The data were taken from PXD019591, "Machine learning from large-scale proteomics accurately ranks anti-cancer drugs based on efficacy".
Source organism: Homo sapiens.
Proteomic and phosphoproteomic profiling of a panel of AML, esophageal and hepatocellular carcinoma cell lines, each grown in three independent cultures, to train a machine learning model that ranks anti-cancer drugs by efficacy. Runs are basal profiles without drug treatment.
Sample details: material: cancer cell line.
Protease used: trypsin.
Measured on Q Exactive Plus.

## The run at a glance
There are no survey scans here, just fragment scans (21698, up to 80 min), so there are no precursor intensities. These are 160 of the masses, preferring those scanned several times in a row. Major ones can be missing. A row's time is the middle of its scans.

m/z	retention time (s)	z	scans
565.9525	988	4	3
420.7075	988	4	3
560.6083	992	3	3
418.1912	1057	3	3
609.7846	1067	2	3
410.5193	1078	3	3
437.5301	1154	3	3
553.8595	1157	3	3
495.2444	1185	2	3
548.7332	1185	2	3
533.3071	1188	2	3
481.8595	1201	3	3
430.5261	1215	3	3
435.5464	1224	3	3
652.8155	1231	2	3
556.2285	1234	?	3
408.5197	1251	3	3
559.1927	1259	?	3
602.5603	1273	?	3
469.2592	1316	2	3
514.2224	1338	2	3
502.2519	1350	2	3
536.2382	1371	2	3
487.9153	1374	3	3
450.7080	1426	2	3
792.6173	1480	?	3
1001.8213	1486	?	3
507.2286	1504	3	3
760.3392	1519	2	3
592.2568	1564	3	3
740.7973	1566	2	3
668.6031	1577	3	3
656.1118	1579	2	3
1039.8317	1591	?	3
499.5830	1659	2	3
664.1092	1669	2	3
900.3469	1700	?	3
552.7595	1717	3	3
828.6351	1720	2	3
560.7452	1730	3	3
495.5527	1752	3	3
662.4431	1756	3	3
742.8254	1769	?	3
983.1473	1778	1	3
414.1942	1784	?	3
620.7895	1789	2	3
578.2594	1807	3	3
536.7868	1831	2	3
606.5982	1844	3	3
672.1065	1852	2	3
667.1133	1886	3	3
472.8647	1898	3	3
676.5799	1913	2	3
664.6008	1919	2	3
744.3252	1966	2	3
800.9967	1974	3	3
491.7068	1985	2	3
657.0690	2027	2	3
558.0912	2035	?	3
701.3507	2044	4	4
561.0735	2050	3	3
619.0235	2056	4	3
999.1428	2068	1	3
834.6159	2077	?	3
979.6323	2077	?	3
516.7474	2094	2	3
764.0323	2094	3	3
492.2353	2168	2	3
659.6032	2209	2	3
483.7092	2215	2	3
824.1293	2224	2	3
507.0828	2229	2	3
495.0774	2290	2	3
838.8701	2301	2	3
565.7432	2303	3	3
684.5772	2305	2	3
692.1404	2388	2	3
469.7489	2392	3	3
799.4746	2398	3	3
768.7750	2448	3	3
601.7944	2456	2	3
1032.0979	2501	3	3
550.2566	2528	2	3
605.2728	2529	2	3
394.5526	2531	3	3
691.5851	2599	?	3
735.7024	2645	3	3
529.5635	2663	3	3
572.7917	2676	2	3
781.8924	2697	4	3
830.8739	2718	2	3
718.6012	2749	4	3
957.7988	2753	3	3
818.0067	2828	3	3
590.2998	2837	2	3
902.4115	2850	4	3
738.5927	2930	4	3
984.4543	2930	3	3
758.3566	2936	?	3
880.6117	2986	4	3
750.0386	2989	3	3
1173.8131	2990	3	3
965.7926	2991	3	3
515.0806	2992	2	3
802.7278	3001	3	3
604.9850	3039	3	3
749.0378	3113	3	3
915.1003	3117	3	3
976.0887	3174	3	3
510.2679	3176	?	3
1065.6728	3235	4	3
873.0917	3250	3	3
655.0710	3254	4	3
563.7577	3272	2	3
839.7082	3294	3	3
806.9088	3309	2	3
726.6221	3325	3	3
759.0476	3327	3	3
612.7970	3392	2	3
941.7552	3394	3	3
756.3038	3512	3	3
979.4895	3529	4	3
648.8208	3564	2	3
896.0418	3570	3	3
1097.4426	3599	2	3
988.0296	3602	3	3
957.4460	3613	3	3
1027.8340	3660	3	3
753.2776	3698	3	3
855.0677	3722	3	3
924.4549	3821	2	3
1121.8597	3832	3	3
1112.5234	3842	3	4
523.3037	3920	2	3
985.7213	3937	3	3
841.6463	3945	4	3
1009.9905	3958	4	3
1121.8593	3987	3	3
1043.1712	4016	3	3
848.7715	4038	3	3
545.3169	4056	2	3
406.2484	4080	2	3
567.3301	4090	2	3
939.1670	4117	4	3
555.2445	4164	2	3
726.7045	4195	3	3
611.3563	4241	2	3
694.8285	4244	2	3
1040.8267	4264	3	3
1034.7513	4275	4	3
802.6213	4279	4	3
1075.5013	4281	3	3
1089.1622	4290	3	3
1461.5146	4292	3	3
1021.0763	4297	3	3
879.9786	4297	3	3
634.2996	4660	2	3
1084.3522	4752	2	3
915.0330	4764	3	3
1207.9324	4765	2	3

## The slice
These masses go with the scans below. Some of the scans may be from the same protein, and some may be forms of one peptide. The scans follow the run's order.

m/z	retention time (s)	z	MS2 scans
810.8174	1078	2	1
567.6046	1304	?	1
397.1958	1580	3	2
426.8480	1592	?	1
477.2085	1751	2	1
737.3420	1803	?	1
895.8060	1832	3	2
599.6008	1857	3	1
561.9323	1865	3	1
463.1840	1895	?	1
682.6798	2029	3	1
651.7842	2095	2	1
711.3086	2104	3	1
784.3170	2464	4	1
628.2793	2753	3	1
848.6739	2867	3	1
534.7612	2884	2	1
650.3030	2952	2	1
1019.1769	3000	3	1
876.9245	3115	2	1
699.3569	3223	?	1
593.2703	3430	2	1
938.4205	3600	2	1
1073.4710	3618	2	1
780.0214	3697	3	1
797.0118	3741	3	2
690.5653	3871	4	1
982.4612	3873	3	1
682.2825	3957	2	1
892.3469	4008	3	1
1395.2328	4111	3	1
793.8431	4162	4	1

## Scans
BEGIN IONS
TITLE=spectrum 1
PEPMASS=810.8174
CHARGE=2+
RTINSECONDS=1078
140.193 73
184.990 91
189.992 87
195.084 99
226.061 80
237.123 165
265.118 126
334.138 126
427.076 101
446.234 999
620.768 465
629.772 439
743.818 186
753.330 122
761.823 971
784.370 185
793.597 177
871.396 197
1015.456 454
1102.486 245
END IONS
Annotation:
446.234: y4+
784.370: y8+
871.396: y9+
1015.456: y11+
1102.486: y12+
265.118: b2+
629.772: y14-H3PO4++
334.138: b3-H3PO4+
237.123: a2+
761.823: precursor-H3PO4++
Sequence: TYS(+79.97)SSGSSGGSHPSSR (confidence 0.75); or TYSS(+79.97)SGSSGGSHPSSR (confidence 0.15)
Localization is not certain.

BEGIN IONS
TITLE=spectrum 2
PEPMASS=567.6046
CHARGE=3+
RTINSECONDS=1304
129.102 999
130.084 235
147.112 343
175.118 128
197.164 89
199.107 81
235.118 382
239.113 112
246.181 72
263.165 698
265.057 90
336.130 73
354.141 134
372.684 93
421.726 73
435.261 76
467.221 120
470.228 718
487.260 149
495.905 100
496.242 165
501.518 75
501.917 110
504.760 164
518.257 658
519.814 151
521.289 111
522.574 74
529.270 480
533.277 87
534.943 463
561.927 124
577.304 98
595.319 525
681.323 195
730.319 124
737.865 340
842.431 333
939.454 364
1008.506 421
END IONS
Annotation:
147.112: y1+
246.181: y2+
521.289: y5+
842.431: y8+
421.726: y8++
730.319: y13++
595.319: b5+
129.102: y1-H2O+
130.084: y1-NH3+
1008.506: y10-H3PO4+
504.760: y10-H3PO4++
681.323: y13-H3PO4++
737.865: y14-H3PO4++
577.304: b5-H2O+
534.943: precursor-H3PO4+++
561.927: precursor-NH3+++
336.130: internal DTH-H2O
354.141: internal DTH
467.221: internal IDTH
Sequence: KIDTHPS(+79.97)PSHSSTVK (confidence 0.98)

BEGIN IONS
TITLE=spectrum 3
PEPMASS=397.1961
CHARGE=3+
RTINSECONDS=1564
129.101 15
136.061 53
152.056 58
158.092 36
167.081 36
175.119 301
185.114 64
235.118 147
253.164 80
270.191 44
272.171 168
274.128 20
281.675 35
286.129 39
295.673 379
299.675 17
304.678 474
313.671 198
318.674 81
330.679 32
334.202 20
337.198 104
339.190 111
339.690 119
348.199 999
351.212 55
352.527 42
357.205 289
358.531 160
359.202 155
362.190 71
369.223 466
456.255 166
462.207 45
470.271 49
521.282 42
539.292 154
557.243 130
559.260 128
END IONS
Annotation:
175.119: y1+
272.171: y2+
369.223: y3+
185.114: y3++
456.255: y4+
270.191: b2+
470.271: b4+
158.092: y1-NH3+
351.212: y3-H2O+
253.164: b2-NH3+
539.292: b5-H3PO4+
318.674: b6-H3PO4++
362.190: b7-H3PO4++
Sequence: LRAES(+79.97)PSPPR (confidence 0.98)

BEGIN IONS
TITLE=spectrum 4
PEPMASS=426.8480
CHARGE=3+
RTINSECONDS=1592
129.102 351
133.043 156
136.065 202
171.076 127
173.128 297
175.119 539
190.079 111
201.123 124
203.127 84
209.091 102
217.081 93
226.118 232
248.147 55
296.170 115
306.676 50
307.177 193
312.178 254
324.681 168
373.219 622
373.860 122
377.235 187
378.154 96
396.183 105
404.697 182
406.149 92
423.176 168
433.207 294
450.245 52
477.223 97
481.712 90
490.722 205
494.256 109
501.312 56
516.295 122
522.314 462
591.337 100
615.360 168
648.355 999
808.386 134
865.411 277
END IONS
Annotation:
175.119: y1+
312.178: y2+
522.314: y4+
201.123: b2+
591.337: y5-H3PO4+
296.170: y5-H3PO4++
648.355: y6-H3PO4+
324.681: y6-H3PO4++
808.386: y7-H3PO4+
404.697: y7-H3PO4++
865.411: y8-H3PO4+
433.207: y8-H3PO4++
490.722: y9-H3PO4++
173.128: a2+
217.081: internal TD
133.043: Imm-C(cam)
Sequence: VTDGC(+57.02)GS(+79.97)PLHR (confidence 0.99)

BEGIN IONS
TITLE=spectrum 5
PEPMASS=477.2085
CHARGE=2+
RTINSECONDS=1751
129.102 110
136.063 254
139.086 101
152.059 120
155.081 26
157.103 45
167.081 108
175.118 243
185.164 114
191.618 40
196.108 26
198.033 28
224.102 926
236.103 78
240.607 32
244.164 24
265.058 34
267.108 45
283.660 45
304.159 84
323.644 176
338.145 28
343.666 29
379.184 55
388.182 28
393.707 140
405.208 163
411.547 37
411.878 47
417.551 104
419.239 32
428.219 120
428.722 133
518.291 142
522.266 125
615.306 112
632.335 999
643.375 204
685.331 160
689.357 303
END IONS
Annotation:
175.118: y1+
304.159: y2+
405.208: y3+
518.291: y4+
632.335: y5+
689.357: y6+
393.707: y7++
265.058: b2+
388.182: y3-NH3+
615.306: y5-NH3+
167.081: b2-H3PO4+
224.102: b3-H3PO4+
338.145: b4-H3PO4+
428.219: precursor-H3PO4++
155.081: internal PG
Sequence: S(+79.97)PGNLTER (confidence 0.99)

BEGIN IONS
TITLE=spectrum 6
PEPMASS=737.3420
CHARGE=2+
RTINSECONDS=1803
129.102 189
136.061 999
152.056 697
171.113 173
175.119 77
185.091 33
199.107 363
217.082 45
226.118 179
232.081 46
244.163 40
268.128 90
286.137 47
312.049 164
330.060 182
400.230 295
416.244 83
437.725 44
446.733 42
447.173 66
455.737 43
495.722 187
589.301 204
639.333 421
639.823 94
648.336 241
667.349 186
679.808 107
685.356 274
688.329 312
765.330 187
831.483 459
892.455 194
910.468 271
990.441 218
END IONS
Annotation:
175.119: y1+
400.230: y3+
765.330: y6+
990.441: y8+
495.722: y8++
199.107: b2+
286.137: b3+
667.349: y6-H3PO4+
892.455: y8-H3PO4+
446.733: y8-H3PO4++
589.301: y11-H3PO4++
268.128: b3-H2O+
171.113: a2+
Sequence: TPSPTPQPTS(+79.97)PQR (confidence 0.90); or TPSPTPQPT(+79.97)SPQR (confidence 0.05)
Localization is not certain.

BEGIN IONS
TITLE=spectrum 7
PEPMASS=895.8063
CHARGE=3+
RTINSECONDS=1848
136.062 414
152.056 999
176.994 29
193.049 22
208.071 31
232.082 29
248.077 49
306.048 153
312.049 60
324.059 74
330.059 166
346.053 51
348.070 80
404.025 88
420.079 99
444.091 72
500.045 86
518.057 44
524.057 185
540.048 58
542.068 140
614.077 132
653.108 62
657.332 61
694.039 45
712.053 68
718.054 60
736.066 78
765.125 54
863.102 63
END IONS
Annotation: no assignments
Sequence: unassigned

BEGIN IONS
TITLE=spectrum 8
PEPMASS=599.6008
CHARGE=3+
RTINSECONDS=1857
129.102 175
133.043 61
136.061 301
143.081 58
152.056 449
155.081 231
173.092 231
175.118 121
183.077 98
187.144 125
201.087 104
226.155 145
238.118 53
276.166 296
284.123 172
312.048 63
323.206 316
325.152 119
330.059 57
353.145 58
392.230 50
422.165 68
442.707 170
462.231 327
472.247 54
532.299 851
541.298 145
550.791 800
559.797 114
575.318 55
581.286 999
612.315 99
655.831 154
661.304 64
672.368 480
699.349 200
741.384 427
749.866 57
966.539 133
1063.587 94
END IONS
Annotation:
175.118: y1+
276.166: y2+
462.231: y4+
575.318: y5+
672.368: y6+
581.286: y10++
661.304: y11++
201.087: b2+
741.384: y7-H3PO4+
966.539: y9-H3PO4+
1063.587: y10-H3PO4+
532.299: y10-H3PO4++
612.315: y11-H3PO4++
655.831: y12-H3PO4++
699.349: y13-H3PO4++
749.866: y14-H3PO4++
183.077: b2-H2O+
284.123: b3-H2O+
173.092: a2+
226.155: internal PK
323.206: internal PPK
133.043: Imm-C(cam)
Sequence: EATSSC(+57.02)PPKS(+79.97)PLGETR (confidence 0.99)

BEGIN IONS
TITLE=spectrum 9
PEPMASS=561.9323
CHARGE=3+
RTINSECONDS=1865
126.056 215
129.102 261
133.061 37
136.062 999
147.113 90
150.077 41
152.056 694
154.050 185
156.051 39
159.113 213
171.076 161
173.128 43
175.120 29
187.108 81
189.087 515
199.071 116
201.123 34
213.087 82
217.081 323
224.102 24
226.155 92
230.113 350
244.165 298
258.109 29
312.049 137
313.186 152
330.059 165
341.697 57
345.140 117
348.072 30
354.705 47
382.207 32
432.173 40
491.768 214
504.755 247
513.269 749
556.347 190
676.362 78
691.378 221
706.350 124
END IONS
Annotation:
147.113: y1+
244.165: y2+
556.347: y5+
217.081: b2+
432.173: b4+
129.102: y1-H2O+
226.155: y2-H2O+
313.186: y6-H3PO4++
199.071: b2-H2O+
189.087: a2+
345.140: internal ESQ
Sequence: SESQESLVTS(+79.97)PSKPK (confidence 0.80)

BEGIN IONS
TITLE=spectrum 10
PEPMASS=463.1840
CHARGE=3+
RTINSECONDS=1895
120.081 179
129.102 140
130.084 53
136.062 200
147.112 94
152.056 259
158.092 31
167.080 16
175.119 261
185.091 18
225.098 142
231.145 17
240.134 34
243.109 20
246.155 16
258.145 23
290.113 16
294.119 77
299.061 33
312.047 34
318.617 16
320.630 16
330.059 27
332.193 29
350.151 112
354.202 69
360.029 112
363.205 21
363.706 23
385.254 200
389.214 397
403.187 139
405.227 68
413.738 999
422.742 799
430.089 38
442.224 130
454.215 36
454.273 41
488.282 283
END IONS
Annotation:
147.112: y1+
332.193: y3+
389.214: y4+
488.282: y5+
225.098: b2+
129.102: y1-H2O+
130.084: y1-NH3+
258.145: y2-NH3+
294.119: b3-H3PO4+
243.109: internal GGQ
Sequence: SHS(+79.97)METM(+15.99)VGGQK (confidence 0.45); or SHS(+79.97)M(+15.99)ETMVGGQK (confidence 0.30); or SHSM(+15.99)ET(+79.97)MVGGQK (confidence 0.20)
Localization is not certain.

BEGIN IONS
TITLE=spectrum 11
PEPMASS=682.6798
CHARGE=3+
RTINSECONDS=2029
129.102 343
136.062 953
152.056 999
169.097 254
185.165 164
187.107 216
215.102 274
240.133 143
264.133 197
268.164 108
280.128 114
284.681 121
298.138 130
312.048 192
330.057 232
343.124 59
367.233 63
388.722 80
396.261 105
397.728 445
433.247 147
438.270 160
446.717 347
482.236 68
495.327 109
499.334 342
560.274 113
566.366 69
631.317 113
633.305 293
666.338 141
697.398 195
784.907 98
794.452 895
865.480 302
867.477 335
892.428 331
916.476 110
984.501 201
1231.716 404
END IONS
Annotation:
499.334: y4+
666.338: y5+
892.428: y7+
446.717: y7++
482.236: y8++
916.476: y17++
215.102: b2+
984.501: b10+
129.102: y1-H2O+
284.681: y5-H3PO4++
697.398: y6-H3PO4+
794.452: y7-H3PO4+
397.728: y7-H3PO4++
865.480: y8-H3PO4+
433.247: y8-H3PO4++
1231.716: y12-H3PO4+
784.907: y14-H2O++
867.477: y17-H3PO4++
187.107: a2+
169.097: internal AP
268.164: internal PGL
280.128: internal APE-H2O
298.138: internal APE
367.233: internal PGLV
396.261: internal KPGL
438.270: internal PGLVA
Sequence: VDSGTEKPGLVAPES(+79.97)PVRK (confidence 0.90)

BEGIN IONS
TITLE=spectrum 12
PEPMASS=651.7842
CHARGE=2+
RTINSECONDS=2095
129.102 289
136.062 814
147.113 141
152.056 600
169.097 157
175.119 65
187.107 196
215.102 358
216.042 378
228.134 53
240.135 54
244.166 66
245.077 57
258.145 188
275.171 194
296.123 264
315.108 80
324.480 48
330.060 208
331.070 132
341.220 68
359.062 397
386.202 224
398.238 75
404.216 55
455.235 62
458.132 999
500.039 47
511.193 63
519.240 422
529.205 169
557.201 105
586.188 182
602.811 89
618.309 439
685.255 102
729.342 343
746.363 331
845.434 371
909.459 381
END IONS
Annotation:
147.113: y1+
275.171: y2+
404.216: y3+
519.240: y4+
618.309: y5+
746.363: y6+
845.434: y7+
215.102: b2+
458.132: b3+
557.201: b4+
685.255: b5+
129.102: y1-H2O+
258.145: y2-NH3+
386.202: y3-H2O+
729.342: y6-NH3+
187.107: a2+
529.205: a4+
228.134: internal VQ
245.077: internal DE
331.070: internal DY(+79.97)-CO
359.062: internal DY(+79.97)
586.188: internal DY(+79.97)VQ
216.042: Imm-Y(ph)
Sequence: VDY(+79.97)VQVDEQK (confidence 0.99)

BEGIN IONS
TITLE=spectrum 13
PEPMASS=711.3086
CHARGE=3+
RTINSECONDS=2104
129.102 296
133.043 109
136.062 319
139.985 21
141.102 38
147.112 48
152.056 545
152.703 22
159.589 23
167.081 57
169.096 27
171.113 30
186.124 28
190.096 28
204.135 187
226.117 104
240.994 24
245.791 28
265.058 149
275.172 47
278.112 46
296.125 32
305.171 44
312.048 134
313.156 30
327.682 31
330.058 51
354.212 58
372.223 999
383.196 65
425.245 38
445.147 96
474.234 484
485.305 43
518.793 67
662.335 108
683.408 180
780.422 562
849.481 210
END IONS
Annotation:
147.112: y1+
204.135: y2+
275.172: y3+
372.223: y4+
485.305: y5+
683.408: y7+
474.234: y9++
129.102: y1-H2O+
186.124: y2-H2O+
354.212: y4-H2O+
849.481: y9-H3PO4+
425.245: y9-H3PO4++
141.102: internal PA-CO
169.096: internal PA
226.117: internal PQ
265.058: internal S(+79.97)P
133.043: Imm-C(cam)
Sequence: KVSSSS(+79.97)PQSGC(+57.02)PS(+79.97)PTIPAGK (confidence 0.45); or KVSSS(+79.97)SPQSGC(+57.02)PS(+79.97)PTIPAGK (confidence 0.15); or KVS(+79.97)SSSPQSGC(+57.02)PS(+79.97)PTIPAGK (confidence 0.10); or KVSS(+79.97)SSPQSGC(+57.02)PS(+79.97)PTIPAGK (confidence 0.10)
Localization is not certain.

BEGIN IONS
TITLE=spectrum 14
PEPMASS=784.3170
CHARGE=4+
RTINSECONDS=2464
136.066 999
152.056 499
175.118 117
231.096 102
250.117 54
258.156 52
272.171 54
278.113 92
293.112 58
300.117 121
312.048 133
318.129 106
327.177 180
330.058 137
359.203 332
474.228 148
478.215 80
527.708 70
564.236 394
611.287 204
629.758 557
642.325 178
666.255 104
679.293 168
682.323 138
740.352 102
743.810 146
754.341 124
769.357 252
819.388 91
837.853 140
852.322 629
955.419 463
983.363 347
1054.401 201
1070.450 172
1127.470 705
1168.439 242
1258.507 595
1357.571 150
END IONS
Annotation:
175.118: y1+
272.171: y2+
359.203: y3+
474.228: y4+
611.287: y5+
682.323: y6+
769.357: y7+
955.419: y9+
478.215: y9++
1070.450: y10+
1127.470: y11+
564.236: y11++
1258.507: y12+
629.758: y12++
1357.571: y13+
679.293: y13++
743.810: y14++
837.853: y16++
258.156: b2+
852.322: b8+
983.363: b9+
1054.401: b10+
527.708: b10++
1168.439: b11+
666.255: b12++
327.177: b3-H3PO4+
754.341: b8-H3PO4+
231.096: internal TE
250.117: internal NY-CO
278.113: internal NY
293.112: internal YE
300.117: internal PSD
318.129: internal EST
Sequence: RTS(+79.97)PSDGAMANYESTEVMGDGESAHDSPR (confidence 0.90); or RTSPS(+79.97)DGAMANYESTEVMGDGESAHDSPR (confidence 0.05)
Localization is not certain.

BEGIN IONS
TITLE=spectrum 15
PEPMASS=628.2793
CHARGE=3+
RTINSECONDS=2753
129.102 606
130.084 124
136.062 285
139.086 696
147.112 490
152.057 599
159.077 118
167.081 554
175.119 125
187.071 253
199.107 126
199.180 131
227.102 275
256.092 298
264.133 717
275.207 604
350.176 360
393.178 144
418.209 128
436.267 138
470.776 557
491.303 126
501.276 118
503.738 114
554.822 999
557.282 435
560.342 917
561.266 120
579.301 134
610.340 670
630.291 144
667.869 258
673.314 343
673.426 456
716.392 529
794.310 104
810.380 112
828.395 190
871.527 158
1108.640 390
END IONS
Annotation:
147.112: y1+
275.207: y2+
560.342: y5+
673.426: y6+
871.527: y8+
436.267: y8++
187.071: b2+
129.102: y1-H2O+
130.084: y1-NH3+
470.776: y9-H3PO4++
1108.640: y11-H3PO4+
554.822: y11-H3PO4++
667.869: y13-H3PO4++
716.392: y14-H3PO4++
256.092: b3-H3PO4+
159.077: a2+
199.107: internal PT
227.102: internal PE
Sequence: DAS(+79.97)PPEPAS(+79.97)PTIGLDKK (confidence 0.99)

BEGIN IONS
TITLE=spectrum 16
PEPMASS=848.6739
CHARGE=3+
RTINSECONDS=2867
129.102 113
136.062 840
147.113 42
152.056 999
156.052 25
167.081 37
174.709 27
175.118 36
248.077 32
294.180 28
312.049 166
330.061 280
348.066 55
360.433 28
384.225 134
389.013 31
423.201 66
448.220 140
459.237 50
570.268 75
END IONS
Annotation:
147.113: y1+
448.220: y4+
423.201: b4+
570.268: b5+
459.237: b8++
129.102: y1-H2O+
384.225: y4-CH4SO+
Sequence: DGLHFLPHASSSAQS(+79.97)PC(+57.02)GS(+79.97)PGM(+15.99)K (confidence 0.35); or DGLHFLPHASSS(+79.97)AQSPC(+57.02)GS(+79.97)PGM(+15.99)K (confidence 0.05); or DGLHFLPHASS(+79.97)SAQSPC(+57.02)GS(+79.97)PGM(+15.99)K (confidence 0.05)
Localization is not certain.

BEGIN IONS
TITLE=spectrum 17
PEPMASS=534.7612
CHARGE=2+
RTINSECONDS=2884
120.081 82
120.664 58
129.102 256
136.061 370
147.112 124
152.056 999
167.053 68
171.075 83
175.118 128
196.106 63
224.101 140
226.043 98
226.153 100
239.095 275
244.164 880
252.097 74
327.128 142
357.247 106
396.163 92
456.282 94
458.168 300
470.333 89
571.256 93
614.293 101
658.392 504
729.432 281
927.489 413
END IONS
Annotation:
147.112: y1+
244.164: y2+
357.247: y3+
470.333: y4+
658.392: y6+
729.432: y7+
129.102: y1-H2O+
226.153: y2-H2O+
614.293: b7-H3PO4+
Sequence: AS(+79.97)TAGMILPK (confidence 0.85); or AST(+79.97)AGMILPK (confidence 0.10)
Localization is not certain.

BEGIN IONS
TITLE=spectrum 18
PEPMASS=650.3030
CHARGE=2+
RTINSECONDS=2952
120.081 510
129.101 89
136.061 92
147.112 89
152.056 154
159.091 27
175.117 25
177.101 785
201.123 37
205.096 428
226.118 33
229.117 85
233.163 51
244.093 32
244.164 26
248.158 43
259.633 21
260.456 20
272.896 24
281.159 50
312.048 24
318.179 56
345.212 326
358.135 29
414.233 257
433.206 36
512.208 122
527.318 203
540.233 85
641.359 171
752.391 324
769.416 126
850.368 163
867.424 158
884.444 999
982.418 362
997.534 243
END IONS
Annotation:
147.112: y1+
248.158: y2+
345.212: y3+
512.208: y4+
982.418: y8+
205.096: b2+
318.179: b3+
433.206: b4+
129.101: y1-H2O+
414.233: y4-H3PO4+
527.318: y5-H3PO4+
641.359: y6-H3PO4+
769.416: y7-H3PO4+
850.368: y7-NH3+
884.444: y8-H3PO4+
997.534: y9-H3PO4+
177.101: a2+
201.123: internal ID-CO
229.117: internal ID
244.093: internal DQ
358.135: internal DQN
120.081: Imm-F
Sequence: GFIDQNLS(+79.97)PTK (confidence 0.99)

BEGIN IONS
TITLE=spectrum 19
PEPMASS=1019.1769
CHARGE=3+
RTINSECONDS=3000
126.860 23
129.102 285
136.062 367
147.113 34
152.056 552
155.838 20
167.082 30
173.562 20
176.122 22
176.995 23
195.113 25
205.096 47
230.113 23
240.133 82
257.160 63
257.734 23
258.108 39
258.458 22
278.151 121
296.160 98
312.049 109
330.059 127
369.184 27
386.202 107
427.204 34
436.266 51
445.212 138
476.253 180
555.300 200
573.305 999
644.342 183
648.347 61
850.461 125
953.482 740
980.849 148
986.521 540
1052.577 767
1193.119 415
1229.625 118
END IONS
Annotation:
147.113: y1+
278.151: y2+
476.253: y4+
573.305: y5+
644.342: y6+
1052.577: y10+
257.160: b2+
386.202: b3+
129.102: y1-H2O+
555.300: y5-H2O+
850.461: y16-H3PO4++
240.133: b2-NH3+
953.482: b18-H3PO4++
1193.119: b23-H3PO4++
986.521: precursor-H3PO4+++
195.113: internal PP
230.113: internal QE-CO
258.108: internal QE
296.160: internal PPT
Sequence: KQELANSSDATLPDRPLS(+79.97)PPLTAPPTMK (confidence 0.90)

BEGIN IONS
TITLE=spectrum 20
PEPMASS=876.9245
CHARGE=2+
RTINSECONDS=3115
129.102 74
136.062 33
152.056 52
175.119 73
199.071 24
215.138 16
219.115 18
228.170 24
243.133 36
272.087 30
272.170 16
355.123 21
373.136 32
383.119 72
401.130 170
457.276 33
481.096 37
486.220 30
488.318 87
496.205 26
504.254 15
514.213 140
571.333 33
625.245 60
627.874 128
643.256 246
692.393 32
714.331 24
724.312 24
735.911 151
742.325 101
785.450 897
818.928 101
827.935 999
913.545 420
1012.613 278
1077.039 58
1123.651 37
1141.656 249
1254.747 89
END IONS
Annotation:
175.119: y1+
488.318: y4+
785.450: y7+
913.545: y8+
457.276: y8++
1012.613: y9+
1141.656: y10+
571.333: y10++
1254.747: y11+
627.874: y11++
692.393: y12++
735.911: y13++
1123.651: y10-H2O+
272.087: b3-H3PO4+
401.130: b4-H3PO4+
481.096: b4-H2O+
514.213: b5-H3PO4+
643.256: b6-H3PO4+
742.325: b7-H3PO4+
827.935: precursor-H3PO4++
215.138: internal EL-CO
228.170: internal VK
243.133: internal EL
Sequence: S(+79.97)DSELEVKPAESLLR (confidence 0.98)

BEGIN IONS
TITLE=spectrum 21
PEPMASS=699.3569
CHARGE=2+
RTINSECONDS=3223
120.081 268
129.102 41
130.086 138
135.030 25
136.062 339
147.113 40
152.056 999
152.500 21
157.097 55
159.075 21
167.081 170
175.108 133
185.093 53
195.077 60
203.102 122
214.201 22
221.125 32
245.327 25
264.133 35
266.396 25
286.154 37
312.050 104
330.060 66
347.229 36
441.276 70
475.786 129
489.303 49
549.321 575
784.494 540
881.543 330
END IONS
Annotation:
147.113: y1+
347.229: y3+
489.303: y5+
784.494: y8+
881.543: y9+
441.276: y9++
203.102: b2+
129.102: y1-H2O+
130.086: y1-NH3+
475.786: y10-H3PO4++
549.321: y11-H3PO4++
185.093: b2-H2O+
175.108: a2+
120.081: Imm-F
Sequence: TTFS(+79.97)PPVVAATVK (confidence 0.99)

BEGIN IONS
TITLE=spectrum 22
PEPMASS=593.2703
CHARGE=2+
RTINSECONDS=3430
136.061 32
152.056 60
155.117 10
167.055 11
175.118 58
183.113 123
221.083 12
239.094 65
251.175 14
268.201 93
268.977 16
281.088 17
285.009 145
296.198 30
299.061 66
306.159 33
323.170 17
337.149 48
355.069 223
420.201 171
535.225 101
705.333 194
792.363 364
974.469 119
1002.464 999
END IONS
Annotation:
175.118: y1+
306.159: y2+
420.201: y3+
535.225: y4+
705.333: y6+
792.363: y7+
281.088: b2+
974.469: y9-H3PO4+
183.113: b2-H3PO4+
296.198: b3-H3PO4+
Sequence: IS(+79.97)LSGLDNMR (confidence 0.99)

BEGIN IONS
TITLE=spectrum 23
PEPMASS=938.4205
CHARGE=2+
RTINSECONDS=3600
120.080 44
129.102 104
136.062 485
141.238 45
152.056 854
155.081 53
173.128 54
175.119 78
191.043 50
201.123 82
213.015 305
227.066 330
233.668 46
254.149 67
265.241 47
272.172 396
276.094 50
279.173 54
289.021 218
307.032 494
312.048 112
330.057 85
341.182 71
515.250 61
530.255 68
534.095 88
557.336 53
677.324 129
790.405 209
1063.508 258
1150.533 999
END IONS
Annotation:
175.119: y1+
272.172: y2+
530.255: y4+
677.324: y5+
790.405: y6+
1063.508: y9+
1150.533: y10+
201.123: b2+
254.149: b3-H2O+
341.182: b4-H3PO4+
515.250: b6-H3PO4+
173.128: a2+
120.080: Imm-F
Sequence: LSAS(+79.97)SSISSADLFEEPR (confidence 0.35); or LSASSS(+79.97)ISSADLFEEPR (confidence 0.30); or LSASS(+79.97)SISSADLFEEPR (confidence 0.25)
Localization is not certain.

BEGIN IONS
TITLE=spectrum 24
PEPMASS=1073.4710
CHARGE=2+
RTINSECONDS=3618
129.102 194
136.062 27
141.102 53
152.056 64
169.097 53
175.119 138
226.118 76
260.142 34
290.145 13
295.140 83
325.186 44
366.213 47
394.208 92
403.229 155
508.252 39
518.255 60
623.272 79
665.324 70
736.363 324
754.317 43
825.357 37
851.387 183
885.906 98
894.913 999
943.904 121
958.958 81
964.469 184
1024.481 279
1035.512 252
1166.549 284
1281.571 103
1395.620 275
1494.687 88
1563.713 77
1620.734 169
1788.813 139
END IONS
Annotation:
175.119: y1+
290.145: y2+
403.229: y3+
518.255: y4+
665.324: y5+
736.363: y6+
851.387: y7+
964.469: y8+
1035.512: y9+
1166.549: y10+
1281.571: y11+
1395.620: y12+
1494.687: y13+
943.904: y17++
260.142: b2+
1563.713: y14-H3PO4+
1620.734: y15-H3PO4+
1788.813: y17-H3PO4+
894.913: y17-H3PO4++
958.958: y18-H3PO4++
1024.481: precursor-H3PO4++
141.102: internal PA-CO
169.097: internal PA
226.118: internal PAG
Sequence: MKPAGS(+79.97)VNDMALDAFDLDR (confidence 0.99)

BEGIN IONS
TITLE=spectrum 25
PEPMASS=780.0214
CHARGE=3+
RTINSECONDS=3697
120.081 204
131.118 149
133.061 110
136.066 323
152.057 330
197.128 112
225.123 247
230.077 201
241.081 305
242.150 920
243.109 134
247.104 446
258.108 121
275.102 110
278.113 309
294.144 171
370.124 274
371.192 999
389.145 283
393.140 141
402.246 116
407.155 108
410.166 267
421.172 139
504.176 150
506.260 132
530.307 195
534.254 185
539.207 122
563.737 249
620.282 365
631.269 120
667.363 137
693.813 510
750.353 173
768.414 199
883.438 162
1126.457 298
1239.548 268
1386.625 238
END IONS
Annotation:
402.246: y3+
530.307: y4+
667.363: y5+
768.414: y6+
883.438: y7+
1126.457: y8+
563.737: y8++
1239.548: y9+
620.282: y9++
1386.625: y10+
693.813: y10++
750.353: y11++
241.081: b2+
370.124: b3+
120.081: Imm-F
Sequence: (-17.03)-QEELNNQLFLY(+79.97)DTHQNLR (confidence 0.99)

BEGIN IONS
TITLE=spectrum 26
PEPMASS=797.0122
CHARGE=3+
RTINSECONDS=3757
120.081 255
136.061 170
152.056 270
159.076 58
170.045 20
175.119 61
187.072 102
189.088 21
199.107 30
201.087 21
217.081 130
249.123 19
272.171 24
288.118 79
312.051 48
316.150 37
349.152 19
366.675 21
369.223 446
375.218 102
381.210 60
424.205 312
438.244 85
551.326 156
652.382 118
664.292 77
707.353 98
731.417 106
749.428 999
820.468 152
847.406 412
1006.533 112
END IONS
Annotation:
175.119: y1+
272.171: y2+
369.223: y3+
847.406: y7+
424.205: y7++
217.081: b2+
316.150: b3+
664.292: b6+
438.244: y4-H3PO4+
551.326: y5-H3PO4+
652.382: y6-H3PO4+
366.675: y6-H2O++
749.428: y7-H3PO4+
375.218: y7-H3PO4++
820.468: y8-H3PO4+
1006.533: y10-H3PO4+
189.088: a2+
159.076: internal TG
187.072: internal GE
199.107: internal PT
201.087: internal EA
249.123: internal FT
288.118: internal TGE
349.152: internal SNF
120.081: Imm-F
Sequence: TDVSNFDEEFTGEAPTLS(+79.97)PPR (confidence 0.99)

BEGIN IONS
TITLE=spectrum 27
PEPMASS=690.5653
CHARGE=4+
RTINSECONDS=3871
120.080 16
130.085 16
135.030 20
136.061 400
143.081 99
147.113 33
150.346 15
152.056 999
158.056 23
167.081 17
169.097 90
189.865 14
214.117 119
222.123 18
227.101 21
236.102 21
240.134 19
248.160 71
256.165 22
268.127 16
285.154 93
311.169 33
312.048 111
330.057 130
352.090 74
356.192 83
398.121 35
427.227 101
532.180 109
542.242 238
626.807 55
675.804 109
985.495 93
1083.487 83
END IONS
Annotation:
147.113: y1+
248.160: y2+
1083.487: y9+
542.242: y9++
143.081: b2+
214.117: b3+
285.154: b4+
356.192: b5+
427.227: b6+
130.085: y1-NH3+
675.804: y12-H3PO4++
240.134: internal AAP
256.165: internal ALA
352.090: internal PSS(+79.97)
Sequence: AAAAAAAATMALAAPSS(+79.97)PTPES(+79.97)PTMLTK (confidence 0.50); or AAAAAAAAT(+79.97)MALAAPSSPTPES(+79.97)PTMLTK (confidence 0.10); or AAAAAAAATMALAAPSS(+79.97)PTPESPT(+79.97)MLTK (confidence 0.10); or AAAAAAAATMALAAPSSPT(+79.97)PES(+79.97)PTMLTK (confidence 0.05)
Localization is not certain.

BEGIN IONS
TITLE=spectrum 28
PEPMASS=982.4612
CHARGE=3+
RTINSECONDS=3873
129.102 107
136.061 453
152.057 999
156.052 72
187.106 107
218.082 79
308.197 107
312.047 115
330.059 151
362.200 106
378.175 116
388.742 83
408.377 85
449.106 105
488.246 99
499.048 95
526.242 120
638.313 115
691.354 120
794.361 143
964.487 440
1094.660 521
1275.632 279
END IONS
Annotation:
362.200: y3+
691.354: y6+
964.487: y9+
1275.632: y12+
638.313: y12++
129.102: y1-H2O+
Sequence: TPGESSAISMGIVSVSS(+79.97)PDVSSVSELTNK (confidence 0.20); or T(+79.97)PGESSAISMGIVSVSSPDVSSVSELTNK (confidence 0.10); or TPGESSAISMGIVSVS(+79.97)SPDVSSVSELTNK (confidence 0.05); or TPGES(+79.97)SAISMGIVSVSSPDVSSVSELTNK (confidence 0.05)
Localization is not certain.

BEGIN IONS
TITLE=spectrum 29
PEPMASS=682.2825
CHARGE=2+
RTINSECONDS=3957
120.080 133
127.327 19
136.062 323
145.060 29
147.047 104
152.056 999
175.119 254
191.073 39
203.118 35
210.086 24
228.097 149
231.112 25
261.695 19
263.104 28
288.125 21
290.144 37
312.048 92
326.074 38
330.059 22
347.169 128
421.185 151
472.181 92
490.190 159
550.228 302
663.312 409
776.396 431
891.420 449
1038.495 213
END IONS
Annotation:
175.119: y1+
290.144: y2+
421.185: y3+
550.228: y4+
663.312: y5+
776.396: y6+
891.420: y7+
1038.495: y8+
145.060: b2+
326.074: b3+
228.097: b3-H3PO4+
490.190: b5-H3PO4+
263.104: internal FD
120.080: Imm-F
Sequence: SGT(+79.97)FDLLEMDR (confidence 0.75); or S(+79.97)GTFDLLEMDR (confidence 0.25)
Localization is not certain.

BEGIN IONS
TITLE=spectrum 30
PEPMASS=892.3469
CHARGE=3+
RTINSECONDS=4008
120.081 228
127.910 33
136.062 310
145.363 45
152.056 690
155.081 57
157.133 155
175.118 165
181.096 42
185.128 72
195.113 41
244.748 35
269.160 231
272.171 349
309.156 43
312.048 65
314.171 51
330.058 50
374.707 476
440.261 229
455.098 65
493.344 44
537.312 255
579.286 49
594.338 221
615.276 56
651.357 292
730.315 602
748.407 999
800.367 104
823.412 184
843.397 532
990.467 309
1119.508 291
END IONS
Annotation:
175.118: y1+
272.171: y2+
440.261: y4+
537.312: y5+
269.160: y5++
594.338: y6+
651.357: y7+
748.407: y8+
374.707: y8++
730.315: b6+
843.397: b7+
990.467: b8+
1119.508: b9+
155.081: internal PG
195.113: internal PP
309.156: internal PGGP
120.081: Imm-F
Sequence: (-17.03)-QRPSYDIFEDS(+79.97)DDS(+79.97)EPGGPPAPR (confidence 0.99)

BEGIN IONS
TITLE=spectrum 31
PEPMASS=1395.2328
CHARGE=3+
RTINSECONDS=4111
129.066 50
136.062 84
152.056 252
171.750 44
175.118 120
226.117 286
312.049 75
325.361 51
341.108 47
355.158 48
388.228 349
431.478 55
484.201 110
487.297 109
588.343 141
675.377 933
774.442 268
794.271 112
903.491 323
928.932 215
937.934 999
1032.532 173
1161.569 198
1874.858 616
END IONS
Annotation:
175.118: y1+
388.228: y3+
487.297: y4+
588.343: y5+
675.377: y6+
774.442: y7+
903.491: y8+
1032.532: y9+
1161.569: y10+
1874.858: y16+
937.934: y16++
928.932: y16-H2O++
341.108: b3-H2O+
226.117: internal PQ
355.158: internal PQE
484.201: internal PQEE
Sequence: ENDSS(+79.97)EEVDVFQGSS(+79.97)PVDDIPQEETEEEEVSTVNVR (confidence 0.30); or ENDS(+79.97)SEEVDVFQGSS(+79.97)PVDDIPQEETEEEEVSTVNVR (confidence 0.25); or ENDSSEEVDVFQGS(+79.97)S(+79.97)PVDDIPQEETEEEEVSTVNVR (confidence 0.15); or ENDSS(+79.97)EEVDVFQGS(+79.97)SPVDDIPQEETEEEEVSTVNVR (confidence 0.05)
Localization is not certain.

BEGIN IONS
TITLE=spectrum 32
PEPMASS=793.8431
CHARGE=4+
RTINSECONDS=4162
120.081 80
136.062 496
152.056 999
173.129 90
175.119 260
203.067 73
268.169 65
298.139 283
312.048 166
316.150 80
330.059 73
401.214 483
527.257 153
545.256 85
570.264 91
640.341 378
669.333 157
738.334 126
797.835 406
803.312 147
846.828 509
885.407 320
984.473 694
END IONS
Annotation:
175.119: y1+
401.214: y3+
203.067: b2+
316.150: b3+
738.334: b7+
885.407: b8+
984.473: b9+
527.257: y5-H3PO4+
640.341: y6-H3PO4+
803.312: y14-H3PO4++
846.828: y15-H3PO4++
298.139: b3-H2O+
120.081: Imm-F
Sequence: DSLLDGHFVLATLSDTDSHS(+79.97)QDLGS(+79.97)PER (confidence 0.40); or DSLLDGHFVLATLSDTDS(+79.97)HSQDLGS(+79.97)PER (confidence 0.25); or DSLLDGHFVLATLSDT(+79.97)DSHSQDLGS(+79.97)PER (confidence 0.15)
Localization is not certain.

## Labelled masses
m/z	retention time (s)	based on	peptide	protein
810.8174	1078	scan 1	TYS(+79.97)SSGSSGGSHPSSR (site uncertain)	ABI2
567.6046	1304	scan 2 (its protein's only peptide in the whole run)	KIDTHPS(+79.97)PSHSSTVK	THOC2 (rests on one peptide)
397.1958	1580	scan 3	LRAES(+79.97)PSPPR	MNX1
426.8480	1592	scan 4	VTDGC(+57.02)GS(+79.97)PLHR	SAMD14
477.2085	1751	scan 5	S(+79.97)PGNLTER	SHARPIN
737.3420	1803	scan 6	TPSPTPQPTS(+79.97)PQR (site uncertain)	MAST4
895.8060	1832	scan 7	unlabelled	-
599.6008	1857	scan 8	EATSSC(+57.02)PPKS(+79.97)PLGETR	HSH2D
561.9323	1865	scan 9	SESQESLVTS(+79.97)PSKPK (uncertain)	ASXL2, if the peptide is right
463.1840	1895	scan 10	SHS(+79.97)METM(+15.99)VGGQK (site uncertain)	RAP1GAP2
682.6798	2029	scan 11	VDSGTEKPGLVAPES(+79.97)PVRK	MAST4
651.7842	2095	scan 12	VDY(+79.97)VQVDEQK	GAB3
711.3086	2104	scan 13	KVSSSS(+79.97)PQSGC(+57.02)PS(+79.97)PTIPAGK (only a guess)	ASXL2, if the peptide is right
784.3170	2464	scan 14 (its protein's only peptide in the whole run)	RTS(+79.97)PSDGAMANYESTEVMGDGESAHDSPR (site uncertain)	GAPVD1 (or a close relative) (rests on one peptide)
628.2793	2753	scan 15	DAS(+79.97)PPEPAS(+79.97)PTIGLDKK	SAMD14
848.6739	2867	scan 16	DGLHFLPHASSSAQS(+79.97)PC(+57.02)GS(+79.97)PGM(+15.99)K (only a guess)	CCDC88A, if the peptide is right
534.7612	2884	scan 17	AS(+79.97)TAGMILPK (site uncertain)	MNX1
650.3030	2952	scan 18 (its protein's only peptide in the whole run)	GFIDQNLS(+79.97)PTK	TFDP2 (rests on one peptide)
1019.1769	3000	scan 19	KQELANSSDATLPDRPLS(+79.97)PPLTAPPTMK	RAP1GAP2
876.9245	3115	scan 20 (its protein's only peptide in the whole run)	S(+79.97)DSELEVKPAESLLR	LPIN2 (rests on one peptide)
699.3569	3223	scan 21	TTFS(+79.97)PPVVAATVK	RAP1GAP2
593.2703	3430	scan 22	IS(+79.97)LSGLDNMR	GAB3
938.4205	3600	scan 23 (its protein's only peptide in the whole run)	LSAS(+79.97)SSISSADLFEEPR (site uncertain)	ARFGAP3 (rests on one peptide)
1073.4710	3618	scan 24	MKPAGS(+79.97)VNDMALDAFDLDR	EVL
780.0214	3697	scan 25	(-17.03)-QEELNNQLFLY(+79.97)DTHQNLR	PLCG2
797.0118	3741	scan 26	TDVSNFDEEFTGEAPTLS(+79.97)PPR	PKN1
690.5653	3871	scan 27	AAAAAAAATMALAAPSS(+79.97)PTPES(+79.97)PTMLTK (uncertain)	INCENP, if the peptide is right
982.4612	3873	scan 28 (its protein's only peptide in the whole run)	TPGESSAISMGIVSVSS(+79.97)PDVSSVSELTNK (only a guess)	HECTD1, if the peptide is right (rests on one peptide)
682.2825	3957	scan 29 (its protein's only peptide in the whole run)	SGT(+79.97)FDLLEMDR (site uncertain)	PANK4 (rests on one peptide)
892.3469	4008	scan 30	(-17.03)-QRPSYDIFEDS(+79.97)DDS(+79.97)EPGGPPAPR	KMT2B
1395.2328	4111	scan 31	ENDSS(+79.97)EEVDVFQGSS(+79.97)PVDDIPQEETEEEEVSTVNVR (only a guess)	PDS5B, if the peptide is right
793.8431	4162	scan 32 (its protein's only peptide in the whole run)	DSLLDGHFVLATLSDTDSHS(+79.97)QDLGS(+79.97)PER (site uncertain)	RAD9A (rests on one peptide)

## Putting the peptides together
- Scans 3 and 17: 2 peptides of Motor neuron and pancreas homeobox protein 1 (MNX1, P50219). These scans cover residues 73-82 and 216-225 of its 401 residues.
- Scans 4 and 15: 2 peptides of Sterile alpha motif domain-containing protein 14 (SAMD14, Q8IZD0). These scans cover residues 71-81 and 171-187 of its 417 residues.
- Scans 6 and 11: 2 peptides of Microtubule-associated serine/threonine-protein kinase 4 (MAST4, O15021). These scans cover residues 1382-1394 and 1765-1783 of its 2623 residues.
- Scans 10, 19 and 21: 3 peptides of Rap1 GTPase-activating protein 2 (RAP1GAP2, Q684P5). These scans cover residues 28-55, 505-516 and 541-553 of its 730 residues.
- Scans 12 and 22: 2 peptides of GRB2-associated-binding protein 3 (GAB3, Q8WWW8). These scans cover residues 343-352 and 558-567 of its 586 residues.